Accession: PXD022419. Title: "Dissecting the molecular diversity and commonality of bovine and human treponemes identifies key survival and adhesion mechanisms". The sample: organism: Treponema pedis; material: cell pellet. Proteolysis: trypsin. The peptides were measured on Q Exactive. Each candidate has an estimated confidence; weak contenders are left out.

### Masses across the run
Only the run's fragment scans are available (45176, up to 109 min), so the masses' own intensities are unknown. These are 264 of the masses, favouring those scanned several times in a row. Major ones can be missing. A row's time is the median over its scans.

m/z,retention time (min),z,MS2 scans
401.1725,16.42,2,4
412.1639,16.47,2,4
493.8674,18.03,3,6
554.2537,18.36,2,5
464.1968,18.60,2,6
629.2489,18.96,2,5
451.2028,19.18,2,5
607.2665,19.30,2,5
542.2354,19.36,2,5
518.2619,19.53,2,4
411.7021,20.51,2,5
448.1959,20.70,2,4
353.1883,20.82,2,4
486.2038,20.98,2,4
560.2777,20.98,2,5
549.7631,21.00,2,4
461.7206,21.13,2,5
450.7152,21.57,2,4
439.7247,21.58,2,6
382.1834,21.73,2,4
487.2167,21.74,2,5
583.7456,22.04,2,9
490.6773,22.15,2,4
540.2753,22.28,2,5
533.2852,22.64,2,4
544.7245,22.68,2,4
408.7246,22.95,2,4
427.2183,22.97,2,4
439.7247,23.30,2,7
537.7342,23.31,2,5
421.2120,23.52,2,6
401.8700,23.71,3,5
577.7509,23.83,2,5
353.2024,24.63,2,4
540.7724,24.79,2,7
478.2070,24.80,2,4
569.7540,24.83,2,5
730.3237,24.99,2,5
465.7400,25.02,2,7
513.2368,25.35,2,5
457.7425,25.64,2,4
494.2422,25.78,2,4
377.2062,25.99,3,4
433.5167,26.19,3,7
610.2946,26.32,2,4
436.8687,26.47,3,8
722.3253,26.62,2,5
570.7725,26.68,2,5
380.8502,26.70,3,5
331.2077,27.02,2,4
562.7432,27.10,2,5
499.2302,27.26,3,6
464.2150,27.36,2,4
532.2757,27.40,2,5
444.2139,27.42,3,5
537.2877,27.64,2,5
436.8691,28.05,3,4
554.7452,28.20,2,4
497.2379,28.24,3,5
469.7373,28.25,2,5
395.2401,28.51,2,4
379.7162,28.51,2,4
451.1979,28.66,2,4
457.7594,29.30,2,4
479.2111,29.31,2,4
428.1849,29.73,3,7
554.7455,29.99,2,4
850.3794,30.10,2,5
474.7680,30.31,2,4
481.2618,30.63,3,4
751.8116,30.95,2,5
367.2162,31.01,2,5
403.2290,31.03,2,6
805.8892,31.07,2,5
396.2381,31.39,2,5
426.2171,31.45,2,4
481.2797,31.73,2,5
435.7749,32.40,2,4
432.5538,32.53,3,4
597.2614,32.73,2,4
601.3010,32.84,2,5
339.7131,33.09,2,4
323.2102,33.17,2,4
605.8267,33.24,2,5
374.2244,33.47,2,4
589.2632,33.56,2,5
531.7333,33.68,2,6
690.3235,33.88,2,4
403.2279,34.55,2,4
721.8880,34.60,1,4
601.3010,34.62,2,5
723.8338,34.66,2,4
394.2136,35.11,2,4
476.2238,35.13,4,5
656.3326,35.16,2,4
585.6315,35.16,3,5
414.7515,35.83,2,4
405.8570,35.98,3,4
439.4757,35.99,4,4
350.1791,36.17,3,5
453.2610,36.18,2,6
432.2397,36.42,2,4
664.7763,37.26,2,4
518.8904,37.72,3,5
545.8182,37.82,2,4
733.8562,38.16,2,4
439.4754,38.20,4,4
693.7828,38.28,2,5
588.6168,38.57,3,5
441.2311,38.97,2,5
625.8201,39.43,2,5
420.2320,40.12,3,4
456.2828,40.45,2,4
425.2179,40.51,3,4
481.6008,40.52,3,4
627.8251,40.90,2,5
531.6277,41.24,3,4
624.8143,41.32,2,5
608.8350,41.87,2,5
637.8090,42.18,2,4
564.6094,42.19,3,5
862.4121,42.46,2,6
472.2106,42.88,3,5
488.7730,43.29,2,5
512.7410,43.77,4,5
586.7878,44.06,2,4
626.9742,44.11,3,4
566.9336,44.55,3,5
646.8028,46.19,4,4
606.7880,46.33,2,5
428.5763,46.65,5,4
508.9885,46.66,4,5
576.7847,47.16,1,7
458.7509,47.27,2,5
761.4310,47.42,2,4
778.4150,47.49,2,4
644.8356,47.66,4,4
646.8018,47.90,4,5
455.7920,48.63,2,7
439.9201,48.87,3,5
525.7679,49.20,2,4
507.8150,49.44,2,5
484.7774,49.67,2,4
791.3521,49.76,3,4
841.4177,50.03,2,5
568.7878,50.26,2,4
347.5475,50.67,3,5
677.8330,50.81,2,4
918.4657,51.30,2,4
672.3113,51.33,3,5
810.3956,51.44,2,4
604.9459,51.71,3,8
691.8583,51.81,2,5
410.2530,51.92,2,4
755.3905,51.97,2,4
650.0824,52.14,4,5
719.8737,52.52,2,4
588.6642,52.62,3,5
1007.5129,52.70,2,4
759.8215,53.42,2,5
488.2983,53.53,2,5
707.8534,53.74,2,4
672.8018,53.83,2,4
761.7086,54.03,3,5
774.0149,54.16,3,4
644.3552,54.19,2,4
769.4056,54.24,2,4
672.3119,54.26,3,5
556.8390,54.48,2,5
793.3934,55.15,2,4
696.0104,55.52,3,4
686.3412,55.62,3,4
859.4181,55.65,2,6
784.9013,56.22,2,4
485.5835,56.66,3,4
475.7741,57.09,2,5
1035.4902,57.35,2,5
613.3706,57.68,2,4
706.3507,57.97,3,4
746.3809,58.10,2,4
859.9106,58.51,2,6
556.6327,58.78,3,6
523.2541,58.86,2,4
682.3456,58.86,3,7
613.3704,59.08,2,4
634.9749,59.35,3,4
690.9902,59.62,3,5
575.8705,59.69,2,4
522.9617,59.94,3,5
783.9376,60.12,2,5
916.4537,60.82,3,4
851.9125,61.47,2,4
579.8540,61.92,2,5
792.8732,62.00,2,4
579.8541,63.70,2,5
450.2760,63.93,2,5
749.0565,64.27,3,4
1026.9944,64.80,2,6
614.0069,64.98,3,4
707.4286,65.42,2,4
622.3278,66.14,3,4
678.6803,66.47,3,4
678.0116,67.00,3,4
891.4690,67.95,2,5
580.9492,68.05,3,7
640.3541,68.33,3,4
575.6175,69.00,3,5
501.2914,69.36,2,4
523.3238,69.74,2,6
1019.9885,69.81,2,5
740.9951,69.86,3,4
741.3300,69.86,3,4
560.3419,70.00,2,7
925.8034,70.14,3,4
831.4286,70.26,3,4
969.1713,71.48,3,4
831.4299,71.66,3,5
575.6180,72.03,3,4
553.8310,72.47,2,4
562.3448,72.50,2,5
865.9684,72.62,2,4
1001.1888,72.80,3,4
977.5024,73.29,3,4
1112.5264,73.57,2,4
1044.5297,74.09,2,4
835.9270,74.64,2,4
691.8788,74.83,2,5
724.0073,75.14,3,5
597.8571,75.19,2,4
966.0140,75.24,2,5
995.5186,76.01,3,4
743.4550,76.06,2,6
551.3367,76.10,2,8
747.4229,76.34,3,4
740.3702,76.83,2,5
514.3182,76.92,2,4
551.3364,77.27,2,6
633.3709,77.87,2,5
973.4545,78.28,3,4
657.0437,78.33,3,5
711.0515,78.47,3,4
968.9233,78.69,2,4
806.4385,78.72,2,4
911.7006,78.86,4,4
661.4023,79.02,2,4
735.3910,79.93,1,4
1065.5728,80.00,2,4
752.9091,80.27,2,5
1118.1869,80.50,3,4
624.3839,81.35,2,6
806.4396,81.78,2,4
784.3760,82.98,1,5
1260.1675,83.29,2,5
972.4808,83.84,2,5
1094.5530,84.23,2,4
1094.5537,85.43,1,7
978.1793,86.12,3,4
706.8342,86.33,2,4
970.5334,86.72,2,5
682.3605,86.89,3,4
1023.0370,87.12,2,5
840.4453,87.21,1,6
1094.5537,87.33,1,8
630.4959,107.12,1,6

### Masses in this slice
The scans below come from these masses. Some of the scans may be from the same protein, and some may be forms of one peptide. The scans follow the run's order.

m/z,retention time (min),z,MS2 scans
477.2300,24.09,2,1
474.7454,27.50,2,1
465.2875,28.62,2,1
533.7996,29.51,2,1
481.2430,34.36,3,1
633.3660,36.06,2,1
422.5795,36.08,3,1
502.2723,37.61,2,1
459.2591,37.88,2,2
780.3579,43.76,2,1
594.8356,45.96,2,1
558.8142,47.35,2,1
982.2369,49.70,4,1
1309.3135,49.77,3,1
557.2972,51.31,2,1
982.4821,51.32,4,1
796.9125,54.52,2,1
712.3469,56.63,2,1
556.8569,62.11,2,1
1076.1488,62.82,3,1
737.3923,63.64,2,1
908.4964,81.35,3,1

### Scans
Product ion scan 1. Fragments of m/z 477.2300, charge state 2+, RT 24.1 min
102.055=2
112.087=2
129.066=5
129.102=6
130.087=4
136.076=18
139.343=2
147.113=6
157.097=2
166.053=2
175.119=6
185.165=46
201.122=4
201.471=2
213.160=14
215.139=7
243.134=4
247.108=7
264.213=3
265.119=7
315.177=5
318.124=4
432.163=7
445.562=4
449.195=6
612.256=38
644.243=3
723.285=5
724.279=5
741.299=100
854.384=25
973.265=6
Candidate: VLEYNC[+57.0215]R
Est. probability: 99%
Protein: Phosphoribosylamine--glycine ligase (purD, S6A8N4, Treponema pedis)
Explained peaks:
175.119 y1
449.195 y3
612.256 y4
741.299 y5
854.384 y6
213.160 b2
318.124 y2-NH3
432.163 y3-NH3
723.285 y5-H2O
724.279 y5-NH3
185.165 a2
215.139 internal LE-CO
243.134 internal LE
102.055 Imm-E
112.087 Imm-R-NH3
136.076 Imm-Y

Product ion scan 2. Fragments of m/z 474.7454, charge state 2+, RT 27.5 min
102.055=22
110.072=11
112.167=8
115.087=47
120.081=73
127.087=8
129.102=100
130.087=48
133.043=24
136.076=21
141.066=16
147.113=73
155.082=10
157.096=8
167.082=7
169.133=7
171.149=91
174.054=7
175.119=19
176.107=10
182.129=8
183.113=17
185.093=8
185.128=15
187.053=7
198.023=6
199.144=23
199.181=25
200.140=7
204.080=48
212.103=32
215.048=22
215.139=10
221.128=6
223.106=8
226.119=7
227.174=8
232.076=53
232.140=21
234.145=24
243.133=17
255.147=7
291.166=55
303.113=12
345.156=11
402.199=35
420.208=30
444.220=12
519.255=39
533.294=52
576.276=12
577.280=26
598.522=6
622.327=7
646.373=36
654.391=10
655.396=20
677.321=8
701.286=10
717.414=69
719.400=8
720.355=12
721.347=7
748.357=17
Candidate: AC[+57.0215]ALLEGSK
Est. probability: 99%
Protein: Phosphoribosylamine--glycine ligase (purD, S6A8N4, Treponema pedis)
Explained peaks:
147.113 y1
234.145 y2
291.166 y3
420.208 y4
533.294 y5
646.373 y6
717.414 y7
232.076 b2
303.113 b3
129.102 y1-H2O
130.087 y1-NH3
402.199 y4-H2O
204.080 a2
345.156 internal C[+57.0215]AL
102.055 Imm-E
133.043 Imm-C(cam)

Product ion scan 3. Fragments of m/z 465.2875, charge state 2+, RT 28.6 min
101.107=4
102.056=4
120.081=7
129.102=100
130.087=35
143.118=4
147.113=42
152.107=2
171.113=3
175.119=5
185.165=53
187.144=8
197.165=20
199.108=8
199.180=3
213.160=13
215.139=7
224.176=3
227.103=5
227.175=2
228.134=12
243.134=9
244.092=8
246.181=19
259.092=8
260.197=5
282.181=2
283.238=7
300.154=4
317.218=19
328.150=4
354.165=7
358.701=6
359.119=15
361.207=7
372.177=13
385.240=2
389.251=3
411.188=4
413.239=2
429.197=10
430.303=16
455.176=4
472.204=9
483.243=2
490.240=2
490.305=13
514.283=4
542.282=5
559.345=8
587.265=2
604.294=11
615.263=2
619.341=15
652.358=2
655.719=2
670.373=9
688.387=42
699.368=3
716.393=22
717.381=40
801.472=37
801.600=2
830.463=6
Candidate: KIEELGIK
Est. probability: 98%
Protein: Glycine reductase complex proprotein GrdE2 (grdE-2, S6A1E5, Treponema pedis)
Explained peaks:
147.113 y1
260.197 y2
317.218 y3
430.303 y4
559.345 y5
688.387 y6
801.472 y7
670.373 b6
129.102 y1-H2O
130.087 y1-NH3
224.176 b2-H2O
483.243 b4-NH3
101.107 a1
300.154 internal ELG
354.165 internal IEE-H2O
372.177 internal IEE
413.239 internal ELGI
429.197 internal EELG
102.056 Imm-E

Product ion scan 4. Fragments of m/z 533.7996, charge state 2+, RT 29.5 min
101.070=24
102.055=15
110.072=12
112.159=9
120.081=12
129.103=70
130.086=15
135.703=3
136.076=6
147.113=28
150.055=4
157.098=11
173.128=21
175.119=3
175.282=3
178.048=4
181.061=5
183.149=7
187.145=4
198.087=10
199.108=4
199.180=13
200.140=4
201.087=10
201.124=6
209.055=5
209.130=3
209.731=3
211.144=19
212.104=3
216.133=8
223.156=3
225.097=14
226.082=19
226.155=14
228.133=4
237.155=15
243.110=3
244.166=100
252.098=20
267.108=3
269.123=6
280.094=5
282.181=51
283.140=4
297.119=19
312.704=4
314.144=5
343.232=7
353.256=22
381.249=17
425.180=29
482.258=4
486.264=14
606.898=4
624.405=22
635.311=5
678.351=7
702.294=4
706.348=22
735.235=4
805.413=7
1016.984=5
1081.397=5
Candidate: QNAEPLAVPK
Est. probability: 99%
Protein: Uncharacterized protein (TPE_0545, S6A2X2, Treponema pedis)
Explained peaks:
147.113 y1
244.166 y2
343.232 y3
624.405 y6
312.704 y6++
243.110 b2
314.144 b3
129.103 y1-H2O
130.086 y1-NH3
226.155 y2-H2O
225.097 b2-H2O
226.082 b2-NH3
297.119 b3-NH3
425.180 b4-H2O
635.311 b6-H2O
706.348 b7-H2O
805.413 b8-H2O
101.070 a1
282.181 internal PLA
381.249 internal PLAV
102.055 Imm-E

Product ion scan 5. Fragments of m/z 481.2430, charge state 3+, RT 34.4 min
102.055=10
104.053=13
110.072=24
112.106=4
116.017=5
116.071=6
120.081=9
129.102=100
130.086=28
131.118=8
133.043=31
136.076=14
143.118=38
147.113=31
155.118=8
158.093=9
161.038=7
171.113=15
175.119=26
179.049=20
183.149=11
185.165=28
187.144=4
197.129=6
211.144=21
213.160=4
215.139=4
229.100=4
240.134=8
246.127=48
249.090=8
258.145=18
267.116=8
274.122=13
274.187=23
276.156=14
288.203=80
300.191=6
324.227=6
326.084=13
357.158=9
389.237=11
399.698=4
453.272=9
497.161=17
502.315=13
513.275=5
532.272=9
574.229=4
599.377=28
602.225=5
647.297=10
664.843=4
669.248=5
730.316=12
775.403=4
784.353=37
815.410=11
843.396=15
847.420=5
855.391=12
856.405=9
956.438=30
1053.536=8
Candidate: VLC[+57.0215]ITAHDEDIR
Est. probability: 99%
Protein: Phosphoribosylamine--glycine ligase (purD, S6A8N4, Treponema pedis)
Explained peaks:
175.119 y1
288.203 y2
532.272 y4
647.297 y5
784.353 y6
855.391 y7
956.438 y8
213.160 b2
158.093 y1-NH3
185.165 a2
497.161 internal HDED
102.055 Imm-E
110.072 Imm-H
133.043 Imm-C(cam)

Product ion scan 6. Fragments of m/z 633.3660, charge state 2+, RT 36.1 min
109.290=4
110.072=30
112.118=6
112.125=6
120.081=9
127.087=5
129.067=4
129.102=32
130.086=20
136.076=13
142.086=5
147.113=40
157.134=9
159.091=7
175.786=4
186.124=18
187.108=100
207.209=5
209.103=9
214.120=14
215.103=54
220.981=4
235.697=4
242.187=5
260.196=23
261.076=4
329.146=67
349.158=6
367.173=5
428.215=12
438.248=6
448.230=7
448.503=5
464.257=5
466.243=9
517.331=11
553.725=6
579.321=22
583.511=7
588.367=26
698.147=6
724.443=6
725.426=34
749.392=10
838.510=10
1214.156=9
Candidate: DVNVIHAGTVIK
Est. probability: 99%
Protein: Phosphoribosylamine--glycine ligase (purD, S6A8N4, Treponema pedis)
Explained peaks:
147.113 y1
260.196 y2
517.331 y5
588.367 y6
725.426 y7
838.510 y8
215.103 b2
329.146 b3
428.215 b4
749.392 b7
129.102 y1-H2O
130.086 y1-NH3
242.187 y2-H2O
187.108 a2
129.067 internal AG
186.124 internal VN-CO
209.103 internal HA
214.120 internal VN
367.173 internal HAGT
464.257 internal NVIH
110.072 Imm-H

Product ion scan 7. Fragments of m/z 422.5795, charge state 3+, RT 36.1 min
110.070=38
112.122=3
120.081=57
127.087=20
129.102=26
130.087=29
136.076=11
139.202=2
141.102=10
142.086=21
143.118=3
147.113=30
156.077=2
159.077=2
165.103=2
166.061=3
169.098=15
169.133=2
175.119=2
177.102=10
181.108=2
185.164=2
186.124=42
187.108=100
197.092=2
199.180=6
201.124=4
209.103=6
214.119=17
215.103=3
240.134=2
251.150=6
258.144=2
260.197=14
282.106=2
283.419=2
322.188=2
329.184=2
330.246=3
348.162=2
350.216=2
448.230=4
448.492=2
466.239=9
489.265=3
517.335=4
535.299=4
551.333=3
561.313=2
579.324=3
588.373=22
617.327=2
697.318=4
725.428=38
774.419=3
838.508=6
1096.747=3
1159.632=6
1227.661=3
Same neutral mass as scan 6, at another charge and at about the same time. Recurring here: that scan's b2, y1, y2, y5, y6, y7 and y8.
Candidate: DVNVIHAGTVIK
Est. probability: 99%
Protein: Phosphoribosylamine--glycine ligase (purD, S6A8N4, Treponema pedis)
Explained peaks:
147.113 y1
260.197 y2
517.335 y5
588.373 y6
725.428 y7
838.508 y8
215.103 b2
129.102 y1-H2O
130.087 y1-NH3
197.092 b2-H2O
187.108 a2
159.077 internal GT
181.108 internal HA-CO
186.124 internal VN-CO
201.124 internal TV
209.103 internal HA
214.119 internal VN
240.134 internal GTV-H2O
251.150 internal IH
258.144 internal GTV
322.188 internal IHA
329.184 internal AGTV
350.216 internal VIH
110.070 Imm-H

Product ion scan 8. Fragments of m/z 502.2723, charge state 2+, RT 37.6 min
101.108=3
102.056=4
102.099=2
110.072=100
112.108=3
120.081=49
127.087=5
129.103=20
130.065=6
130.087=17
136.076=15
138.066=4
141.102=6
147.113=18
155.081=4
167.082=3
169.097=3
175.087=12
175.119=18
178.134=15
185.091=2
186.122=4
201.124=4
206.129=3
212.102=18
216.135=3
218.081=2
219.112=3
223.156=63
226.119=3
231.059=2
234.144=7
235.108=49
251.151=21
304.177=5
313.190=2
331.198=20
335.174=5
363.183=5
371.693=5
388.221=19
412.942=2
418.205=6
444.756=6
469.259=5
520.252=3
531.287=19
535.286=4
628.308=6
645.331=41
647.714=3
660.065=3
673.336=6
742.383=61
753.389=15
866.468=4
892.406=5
Candidate: HIAFFGPSK
Est. probability: 99%
Protein: Phosphoribosylamine--glycine ligase (purD, S6A8N4, Treponema pedis)
Explained peaks:
147.113 y1
234.144 y2
331.198 y3
388.221 y4
535.286 y5
753.389 y7
866.468 y8
251.151 b2
469.259 b4
673.336 b6
129.103 y1-H2O
130.087 y1-NH3
216.135 y2-H2O
313.190 y3-H2O
304.177 b3-H2O
223.156 a2
127.087 internal GP-CO
155.081 internal GP
167.082 internal PS-H2O
185.091 internal PS
219.112 internal AF
101.108 Imm-K
110.072 Imm-H
120.081 Imm-F

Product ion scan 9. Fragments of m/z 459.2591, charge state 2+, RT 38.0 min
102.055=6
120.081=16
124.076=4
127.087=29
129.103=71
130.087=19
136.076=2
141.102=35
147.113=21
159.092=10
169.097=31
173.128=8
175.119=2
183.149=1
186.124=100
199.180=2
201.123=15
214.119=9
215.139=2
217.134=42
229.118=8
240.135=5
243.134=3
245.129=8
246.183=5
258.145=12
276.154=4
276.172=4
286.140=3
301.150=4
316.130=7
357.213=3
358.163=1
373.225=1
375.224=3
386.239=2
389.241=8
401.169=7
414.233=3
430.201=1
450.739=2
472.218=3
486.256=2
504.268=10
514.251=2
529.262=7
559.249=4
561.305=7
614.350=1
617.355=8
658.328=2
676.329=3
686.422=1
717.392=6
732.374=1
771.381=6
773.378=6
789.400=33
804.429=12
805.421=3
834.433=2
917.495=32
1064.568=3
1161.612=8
Candidate: ISGVWEVK
Est. probability: 99%
Protein: Lipocalin-like domain-containing protein (TPE_0819, S5ZT68, Treponema pedis)
Explained peaks:
147.113 y1
246.183 y2
375.224 y3
561.305 y4
717.392 y6
804.429 y7
201.123 b2
258.145 b3
357.213 b4
129.103 y1-H2O
130.087 y1-NH3
240.135 b3-H2O
173.128 a2
102.055 Imm-E
159.092 Imm-W

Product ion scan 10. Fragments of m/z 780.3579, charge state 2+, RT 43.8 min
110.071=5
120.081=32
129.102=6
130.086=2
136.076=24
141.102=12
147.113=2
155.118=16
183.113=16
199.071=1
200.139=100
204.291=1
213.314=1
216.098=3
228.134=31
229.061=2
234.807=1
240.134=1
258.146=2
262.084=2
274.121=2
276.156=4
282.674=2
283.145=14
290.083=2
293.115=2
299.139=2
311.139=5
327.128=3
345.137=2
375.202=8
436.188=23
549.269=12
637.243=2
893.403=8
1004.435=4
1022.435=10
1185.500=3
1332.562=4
Candidate: NIFYENTELC[+57.0215]EK
Est. probability: 99%
Protein: Uncharacterized protein (TPE_0545, S6A2X2, Treponema pedis)
Explained peaks:
147.113 y1
276.156 y2
436.188 y3
549.269 y4
893.403 y7
1022.435 y8
1185.500 y9
1332.562 y10
228.134 b2
375.202 b3
129.102 y1-H2O
130.086 y1-NH3
258.146 y2-H2O
1004.435 y8-H2O
200.139 a2
216.098 internal NT
274.121 internal LC[+57.0215]
283.145 internal FY-CO
293.115 internal YE
311.139 internal FY
327.128 internal ENT-H2O
345.137 internal ENT
120.081 Imm-F
136.076 Imm-Y

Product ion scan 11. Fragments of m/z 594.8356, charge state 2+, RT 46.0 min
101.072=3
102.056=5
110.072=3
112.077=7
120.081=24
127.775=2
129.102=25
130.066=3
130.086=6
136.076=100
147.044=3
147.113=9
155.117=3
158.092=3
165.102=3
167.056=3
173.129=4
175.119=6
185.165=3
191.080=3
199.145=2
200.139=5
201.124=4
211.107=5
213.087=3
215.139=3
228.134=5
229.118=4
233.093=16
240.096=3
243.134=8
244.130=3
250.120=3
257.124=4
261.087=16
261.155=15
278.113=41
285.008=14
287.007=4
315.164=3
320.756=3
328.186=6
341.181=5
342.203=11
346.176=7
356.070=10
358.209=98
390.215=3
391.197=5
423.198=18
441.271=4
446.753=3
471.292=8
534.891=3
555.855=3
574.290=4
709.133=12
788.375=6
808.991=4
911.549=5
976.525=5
Candidate: YNLEVVIPNK
Est. probability: 99%
Protein: Putative aspartate/glutamate racemase (TPE_1804, S6A0P0, Treponema pedis)
Explained peaks:
147.113 y1
261.155 y2
358.209 y3
471.292 y4
911.549 y8
278.113 b2
391.197 b3
129.102 y1-H2O
130.086 y1-NH3
244.130 y2-NH3
341.181 y3-NH3
261.087 b2-NH3
250.120 a2
199.145 internal VV
200.139 internal NL-CO
201.124 internal EV-CO
211.107 internal EV-H2O
215.139 internal LE-CO
228.134 internal NL
229.118 internal EV
243.134 internal LE
328.186 internal EVV
342.203 internal LEV
441.271 internal LEVV
102.056 Imm-E
136.076 Imm-Y

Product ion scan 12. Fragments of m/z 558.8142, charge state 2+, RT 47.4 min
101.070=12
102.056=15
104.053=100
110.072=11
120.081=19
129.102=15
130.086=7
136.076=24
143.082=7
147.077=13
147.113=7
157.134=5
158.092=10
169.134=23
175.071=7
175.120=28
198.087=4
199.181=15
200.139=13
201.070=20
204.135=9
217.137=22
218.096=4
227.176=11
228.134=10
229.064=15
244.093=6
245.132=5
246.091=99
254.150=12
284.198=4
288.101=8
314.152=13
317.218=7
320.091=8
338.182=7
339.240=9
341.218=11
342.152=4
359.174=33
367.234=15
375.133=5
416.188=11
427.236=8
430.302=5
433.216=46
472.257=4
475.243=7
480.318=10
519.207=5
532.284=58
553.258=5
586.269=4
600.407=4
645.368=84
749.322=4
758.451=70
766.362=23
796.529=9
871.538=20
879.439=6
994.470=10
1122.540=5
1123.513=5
Candidate: MNILLVGSGGR
Est. probability: 99%
Protein: Phosphoribosylamine--glycine ligase (purD, S6A8N4, Treponema pedis)
Explained peaks:
175.120 y1
433.216 y5
532.284 y6
645.368 y7
758.451 y8
871.538 y9
246.091 b2
359.174 b3
472.257 b4
158.092 y1-NH3
416.188 y5-NH3
229.064 b2-NH3
342.152 b3-NH3
218.096 a2
199.181 internal IL-CO
200.139 internal NI-CO
227.176 internal IL
228.134 internal NI
341.218 internal NIL
104.053 Imm-M

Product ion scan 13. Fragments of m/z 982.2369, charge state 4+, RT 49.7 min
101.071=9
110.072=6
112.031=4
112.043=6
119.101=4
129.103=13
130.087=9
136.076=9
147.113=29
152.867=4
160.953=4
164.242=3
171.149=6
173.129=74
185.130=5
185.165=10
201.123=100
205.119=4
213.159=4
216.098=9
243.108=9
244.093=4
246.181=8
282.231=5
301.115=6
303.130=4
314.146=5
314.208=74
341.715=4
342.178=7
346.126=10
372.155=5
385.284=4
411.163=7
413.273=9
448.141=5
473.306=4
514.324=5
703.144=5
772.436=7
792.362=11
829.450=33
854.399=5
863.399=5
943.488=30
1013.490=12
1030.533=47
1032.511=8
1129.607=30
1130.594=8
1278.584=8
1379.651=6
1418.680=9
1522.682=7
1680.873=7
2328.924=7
Candidate: TVLVTDEYAGQDGASQSLADSHPLGNAVVSNGNANQVVK
Est. probability: 90%
Protein: Glycine reductase complex proprotein GrdE2 (grdE-2, S6A1E5, Treponema pedis)
Explained peaks:
147.113 y1
246.181 y2
173.129 y3++
473.306 y4
772.436 y7
829.450 y8
943.488 y9
1030.533 y10
1129.607 y11
1680.873 y17
201.123 b2
314.208 b3
413.273 b4
514.324 b5
129.103 y1-H2O
130.087 y1-NH3
1013.490 y10-NH3
185.130 internal LA
185.165 internal VL-CO
213.159 internal VL
216.098 internal SQ
243.108 internal NQ
244.093 internal QD
301.115 internal GQD
303.130 internal SQS
314.146 internal ANQ
342.178 internal NQV
346.126 internal TDE
411.163 internal ADSH
101.071 Imm-Q
110.072 Imm-H
136.076 Imm-Y

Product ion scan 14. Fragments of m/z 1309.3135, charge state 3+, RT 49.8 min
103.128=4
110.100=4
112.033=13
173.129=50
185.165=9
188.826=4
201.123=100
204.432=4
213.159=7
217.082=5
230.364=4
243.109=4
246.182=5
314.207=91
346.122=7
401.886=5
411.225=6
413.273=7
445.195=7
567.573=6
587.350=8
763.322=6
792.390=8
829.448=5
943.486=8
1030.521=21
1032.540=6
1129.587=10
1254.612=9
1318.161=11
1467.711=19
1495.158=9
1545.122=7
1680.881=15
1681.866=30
Same neutral mass as scan 13, in a different charge state and at about the same time. The peaks in common include scan 13's b4, y2, y3++, y8, y9, y10, y11 and y17.
Candidate: TVLVTDEYAGQDGASQSLADSHPLGNAVVSNGNANQVVK
Est. probability: 90%
Protein: Glycine reductase complex proprotein GrdE2 (grdE-2, S6A1E5, Treponema pedis)
Explained peaks:
246.182 y2
173.129 y3++
587.350 y5
829.448 y8
943.486 y9
1030.521 y10
1129.587 y11
1680.881 y17
1467.711 y30++
201.123 b2
314.207 b3
413.273 b4
185.165 internal VL-CO
213.159 internal VL
217.082 internal TD
243.109 internal NQ
346.122 internal TDE

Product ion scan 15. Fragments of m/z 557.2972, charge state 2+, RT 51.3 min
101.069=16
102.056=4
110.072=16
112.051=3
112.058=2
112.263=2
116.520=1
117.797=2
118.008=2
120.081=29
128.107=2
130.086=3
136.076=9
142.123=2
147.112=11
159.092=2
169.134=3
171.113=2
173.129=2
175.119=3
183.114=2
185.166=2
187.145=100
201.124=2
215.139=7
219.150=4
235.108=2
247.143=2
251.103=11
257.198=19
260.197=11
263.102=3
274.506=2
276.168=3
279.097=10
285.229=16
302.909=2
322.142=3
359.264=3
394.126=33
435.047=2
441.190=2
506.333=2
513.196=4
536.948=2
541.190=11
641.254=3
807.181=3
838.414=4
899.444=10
Candidate: TLDYDFVIK
Est. probability: 99%
Protein: Phosphoribosylamine--glycine ligase (purD, S6A8N4, Treponema pedis)
Explained peaks:
147.112 y1
260.197 y2
359.264 y3
506.333 y4
899.444 y7
215.139 b2
130.086 y1-NH3
187.145 a2
219.150 internal FV-CO
235.108 internal DF-CO
247.143 internal FV
251.103 internal DY-CO
263.102 internal DF
279.097 internal DY
394.126 internal DYD
541.190 internal DYDF
120.081 Imm-F
136.076 Imm-Y

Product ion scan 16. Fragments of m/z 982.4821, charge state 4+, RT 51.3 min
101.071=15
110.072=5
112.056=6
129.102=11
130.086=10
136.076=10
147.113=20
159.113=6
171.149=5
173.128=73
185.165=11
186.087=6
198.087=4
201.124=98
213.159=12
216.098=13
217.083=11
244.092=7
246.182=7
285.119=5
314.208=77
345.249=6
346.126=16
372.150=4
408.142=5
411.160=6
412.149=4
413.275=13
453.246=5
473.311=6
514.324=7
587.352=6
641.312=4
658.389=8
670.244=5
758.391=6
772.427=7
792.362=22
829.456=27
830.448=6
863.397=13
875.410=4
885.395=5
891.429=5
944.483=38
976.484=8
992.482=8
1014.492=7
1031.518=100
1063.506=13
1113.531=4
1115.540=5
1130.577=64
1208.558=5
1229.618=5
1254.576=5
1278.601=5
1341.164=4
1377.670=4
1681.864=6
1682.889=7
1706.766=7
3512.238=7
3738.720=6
Relative to scan 14, the neutral mass is about 0.98 Da heavier. Shared peaks include scan 14's b2, b3, b4, y2, y3++, y5 and y8. Moved by the same mass: that scan's y9 to 944.483, y10 to 1031.518, y11 to 1130.577, y17 to 1681.864.
Candidate: TVLVTDEYAGQDGASQSLADSHPLGNAVVSN[+0.9840]GNANQVVK
Est. probability: 90%
Protein: Glycine reductase complex proprotein GrdE2 (grdE-2, S6A1E5, Treponema pedis)
Explained peaks:
147.113 y1
246.182 y2
345.249 y3
173.128 y3++
473.311 y4
587.352 y5
658.389 y6
772.427 y7
829.456 y8
944.483 y9
1031.518 y10
1130.577 y11
1681.864 y17
201.124 b2
314.208 b3
413.275 b4
514.324 b5
758.391 b7
992.482 b9
129.102 y1-H2O
130.086 y1-NH3
1014.492 y10-NH3
185.165 internal VL-CO
186.087 internal GQ
198.087 internal SQ-H2O
213.159 internal VL
216.098 internal SQ
217.083 internal TD
244.092 internal QD
346.126 internal TDE
372.150 internal AGQD
408.142 internal DEY
411.160 internal ADSH
453.246 internal PLGNA
101.071 Imm-Q
110.072 Imm-H
136.076 Imm-Y

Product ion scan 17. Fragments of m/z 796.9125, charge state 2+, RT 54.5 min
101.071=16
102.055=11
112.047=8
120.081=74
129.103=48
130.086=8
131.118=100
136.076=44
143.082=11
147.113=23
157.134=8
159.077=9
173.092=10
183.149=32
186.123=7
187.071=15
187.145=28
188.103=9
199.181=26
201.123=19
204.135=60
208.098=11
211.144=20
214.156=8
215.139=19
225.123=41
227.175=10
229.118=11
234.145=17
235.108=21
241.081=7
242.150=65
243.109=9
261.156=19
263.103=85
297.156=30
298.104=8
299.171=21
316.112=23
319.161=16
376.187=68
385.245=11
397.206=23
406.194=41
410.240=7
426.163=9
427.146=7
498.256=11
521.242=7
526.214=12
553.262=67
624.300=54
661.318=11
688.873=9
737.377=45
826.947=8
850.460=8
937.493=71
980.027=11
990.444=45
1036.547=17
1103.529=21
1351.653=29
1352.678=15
Candidate: LQGEEVSILAFSDGK
Est. probability: 99%
Protein: Phosphoribosylamine--glycine ligase (purD, S6A8N4, Treponema pedis)
Explained peaks:
147.113 y1
204.135 y2
319.161 y3
406.194 y4
553.262 y5
624.300 y6
737.377 y7
850.460 y8
937.493 y9
1036.547 y10
1351.653 y13
242.150 b2
299.171 b3
129.103 y1-H2O
130.086 y1-NH3
186.123 y2-H2O
225.123 b2-NH3
214.156 a2
159.077 internal GE-CO
187.071 internal GE
199.181 internal IL-CO
201.123 internal SI
227.175 internal IL
229.118 internal EV
235.108 internal FS
298.104 internal GEE-H2O
316.112 internal GEE
385.245 internal SILA
101.071 Imm-Q
102.055 Imm-E
120.081 Imm-F

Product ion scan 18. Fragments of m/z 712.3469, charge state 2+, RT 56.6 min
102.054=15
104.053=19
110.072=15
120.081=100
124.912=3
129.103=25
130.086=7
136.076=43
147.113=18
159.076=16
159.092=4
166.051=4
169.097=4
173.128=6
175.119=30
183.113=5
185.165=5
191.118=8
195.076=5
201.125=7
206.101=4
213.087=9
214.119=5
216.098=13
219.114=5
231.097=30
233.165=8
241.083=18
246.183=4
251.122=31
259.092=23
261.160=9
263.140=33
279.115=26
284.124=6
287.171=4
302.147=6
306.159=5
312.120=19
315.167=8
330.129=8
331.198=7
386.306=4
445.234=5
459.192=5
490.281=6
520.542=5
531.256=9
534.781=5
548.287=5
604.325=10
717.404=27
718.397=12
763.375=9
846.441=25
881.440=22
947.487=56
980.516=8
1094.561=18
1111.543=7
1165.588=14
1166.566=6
Candidate: EEAFTELNAIMR
Est. probability: 99%
Protein: Phosphoribosylamine--glycine ligase (purD, S6A8N4, Treponema pedis)
Explained peaks:
175.119 y1
306.159 y2
490.281 y4
604.325 y5
717.404 y6
846.441 y7
947.487 y8
1094.561 y9
1165.588 y10
259.092 b2
330.129 b3
241.083 b2-H2O
312.120 b3-H2O
459.192 b4-H2O
102.054 a1
231.097 a2
191.118 internal AF-CO
219.114 internal AF
104.053 Imm-M
120.081 Imm-F

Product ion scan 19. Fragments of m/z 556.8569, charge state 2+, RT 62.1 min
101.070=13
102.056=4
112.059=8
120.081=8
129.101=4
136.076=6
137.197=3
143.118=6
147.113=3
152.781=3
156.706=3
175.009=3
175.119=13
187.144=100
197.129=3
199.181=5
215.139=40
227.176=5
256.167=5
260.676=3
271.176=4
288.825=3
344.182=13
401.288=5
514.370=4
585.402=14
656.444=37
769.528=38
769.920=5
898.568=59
Candidate: TLEIAAILIR
Est. probability: 99%
Protein: Uncharacterized protein (TPE_0545, S6A2X2, Treponema pedis)
Explained peaks:
175.119 y1
401.288 y3
514.370 y4
585.402 y5
656.444 y6
769.528 y7
898.568 y8
215.139 b2
344.182 b3
271.176 y2-NH3
197.129 b2-H2O
187.144 a2
199.181 internal IL-CO
227.176 internal IL
256.167 internal IAA
102.056 Imm-E

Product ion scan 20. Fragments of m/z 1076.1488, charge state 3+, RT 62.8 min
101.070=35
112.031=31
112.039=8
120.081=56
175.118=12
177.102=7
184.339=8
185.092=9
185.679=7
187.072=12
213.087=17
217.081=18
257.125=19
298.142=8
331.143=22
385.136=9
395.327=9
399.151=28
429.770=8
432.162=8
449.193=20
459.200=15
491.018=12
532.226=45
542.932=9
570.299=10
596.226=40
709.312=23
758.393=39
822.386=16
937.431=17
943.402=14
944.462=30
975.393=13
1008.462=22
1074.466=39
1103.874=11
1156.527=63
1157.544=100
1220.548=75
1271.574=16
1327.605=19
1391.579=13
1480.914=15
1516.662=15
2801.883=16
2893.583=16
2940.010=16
Candidate: MAQQLGC[+57.0215]DAVIVSEEGFGNPDADLIM[+15.9949]NC[+57.0215]R
Est. probability: 90%
Protein: Glycine reductase complex proprotein GrdE2 (grdE-2, S6A1E5, Treponema pedis)
Explained peaks:
175.118 y1
449.193 y3
596.226 y4
709.312 y5
822.386 y6
937.431 y7
1008.462 y8
1220.548 y10
1391.579 y12
331.143 b3
459.200 b4
975.393 b9
1074.466 b10
432.162 y3-NH3
532.226 y4-CH4SO
758.393 y6-CH4SO
944.462 y8-CH4SO
1327.605 y12-CH4SO
399.151 internal PDAD
101.070 Imm-Q
120.081 Imm-F

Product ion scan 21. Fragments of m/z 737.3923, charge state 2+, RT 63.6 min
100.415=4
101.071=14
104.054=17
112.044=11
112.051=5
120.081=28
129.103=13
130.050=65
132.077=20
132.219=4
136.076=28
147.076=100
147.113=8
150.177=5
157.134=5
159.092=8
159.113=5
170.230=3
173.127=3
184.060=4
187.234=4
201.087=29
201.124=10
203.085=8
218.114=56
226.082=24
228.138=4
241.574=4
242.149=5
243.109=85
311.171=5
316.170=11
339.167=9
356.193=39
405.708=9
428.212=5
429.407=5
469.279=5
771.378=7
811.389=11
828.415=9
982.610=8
Candidate: unassigned

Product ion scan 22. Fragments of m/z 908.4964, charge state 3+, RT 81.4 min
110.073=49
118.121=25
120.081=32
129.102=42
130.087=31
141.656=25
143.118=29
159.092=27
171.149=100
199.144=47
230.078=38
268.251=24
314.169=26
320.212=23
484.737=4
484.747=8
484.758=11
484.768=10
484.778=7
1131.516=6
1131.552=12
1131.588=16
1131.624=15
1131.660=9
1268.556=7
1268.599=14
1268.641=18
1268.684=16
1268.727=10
Candidate: VVDNFESAVGLPLIHIADAIGETITK isolated at M+1
Est. probability: 60%
Protein: Putative aspartate/glutamate racemase (TPE_1804, S6A0P0, Treponema pedis), if the peptide is right
Explained peaks:
1131.624 y11
1268.684 y12
199.144 b2
314.169 b3
129.102 y1-H2O
130.087 y1-NH3
171.149 a2
230.078 internal DN
110.073 Imm-H
120.081 Imm-F

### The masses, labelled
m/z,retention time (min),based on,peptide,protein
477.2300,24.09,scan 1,VLEYNC[+57.0215]R,purD
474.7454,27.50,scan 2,AC[+57.0215]ALLEGSK,purD
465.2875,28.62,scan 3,KIEELGIK,grdE-2
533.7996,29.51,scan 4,QNAEPLAVPK,Uncharacterized protein (S6A2X2)
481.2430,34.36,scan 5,VLC[+57.0215]ITAHDEDIR,purD
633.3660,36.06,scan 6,DVNVIHAGTVIK,purD
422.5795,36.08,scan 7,DVNVIHAGTVIK,purD
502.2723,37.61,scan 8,HIAFFGPSK,purD
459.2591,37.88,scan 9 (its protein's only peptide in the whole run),ISGVWEVK,Lipocalin-like domain-containing protein (S5ZT68) (rests on one peptide)
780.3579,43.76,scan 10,NIFYENTELC[+57.0215]EK,Uncharacterized protein (S6A2X2)
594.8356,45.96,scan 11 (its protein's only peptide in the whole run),YNLEVVIPNK,Putative aspartate/glutamate racemase (S6A0P0) (rests on one peptide)
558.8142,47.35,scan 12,MNILLVGSGGR,purD
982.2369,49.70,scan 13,TVLVTDEYAGQDGASQSLADSHPLGNAVVSNGNANQVVK,grdE-2
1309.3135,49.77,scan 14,TVLVTDEYAGQDGASQSLADSHPLGNAVVSNGNANQVVK,grdE-2
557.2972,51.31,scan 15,TLDYDFVIK,purD
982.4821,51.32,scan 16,TVLVTDEYAGQDGASQSLADSHPLGNAVVSN[+0.9840]GNANQVVK,grdE-2
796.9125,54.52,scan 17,LQGEEVSILAFSDGK,purD
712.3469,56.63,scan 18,EEAFTELNAIMR,purD
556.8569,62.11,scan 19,TLEIAAILIR,Uncharacterized protein (S6A2X2)
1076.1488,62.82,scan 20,MAQQLGC[+57.0215]DAVIVSEEGFGNPDADLIM[+15.9949]NC[+57.0215]R,grdE-2
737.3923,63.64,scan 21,no label,-
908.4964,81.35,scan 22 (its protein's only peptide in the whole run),VVDNFESAVGLPLIHIADAIGETITK isolated at M+1 (uncertain),"Putative aspartate/glutamate racemase (S6A0P0), if the peptide is right (rests on one peptide)"

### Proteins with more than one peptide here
- Scans 1, 2, 5, 6, 7, 8, 12, 15, 17 and 18: 9 peptides of Phosphoribosylamine--glycine ligase (purD, S6A8N4, Treponema pedis). These scans cover residues 1-11, 92-109, 141-149, 166-177, 194-208, 287-293, 364-375 and 386-397 of its 436 residues.
- Scans 3, 13, 14, 16 and 20: 3 peptides of Glycine reductase complex proprotein GrdE2 (grdE-2, S6A1E5, Treponema pedis). These scans cover residues 287-362 of its 417 residues.
- Scans 4, 10 and 19: 3 peptides of Uncharacterized protein (TPE_0545, S6A2X2, Treponema pedis). These scans cover residues 256-265, 366-377 and 404-413 of its 641 residues.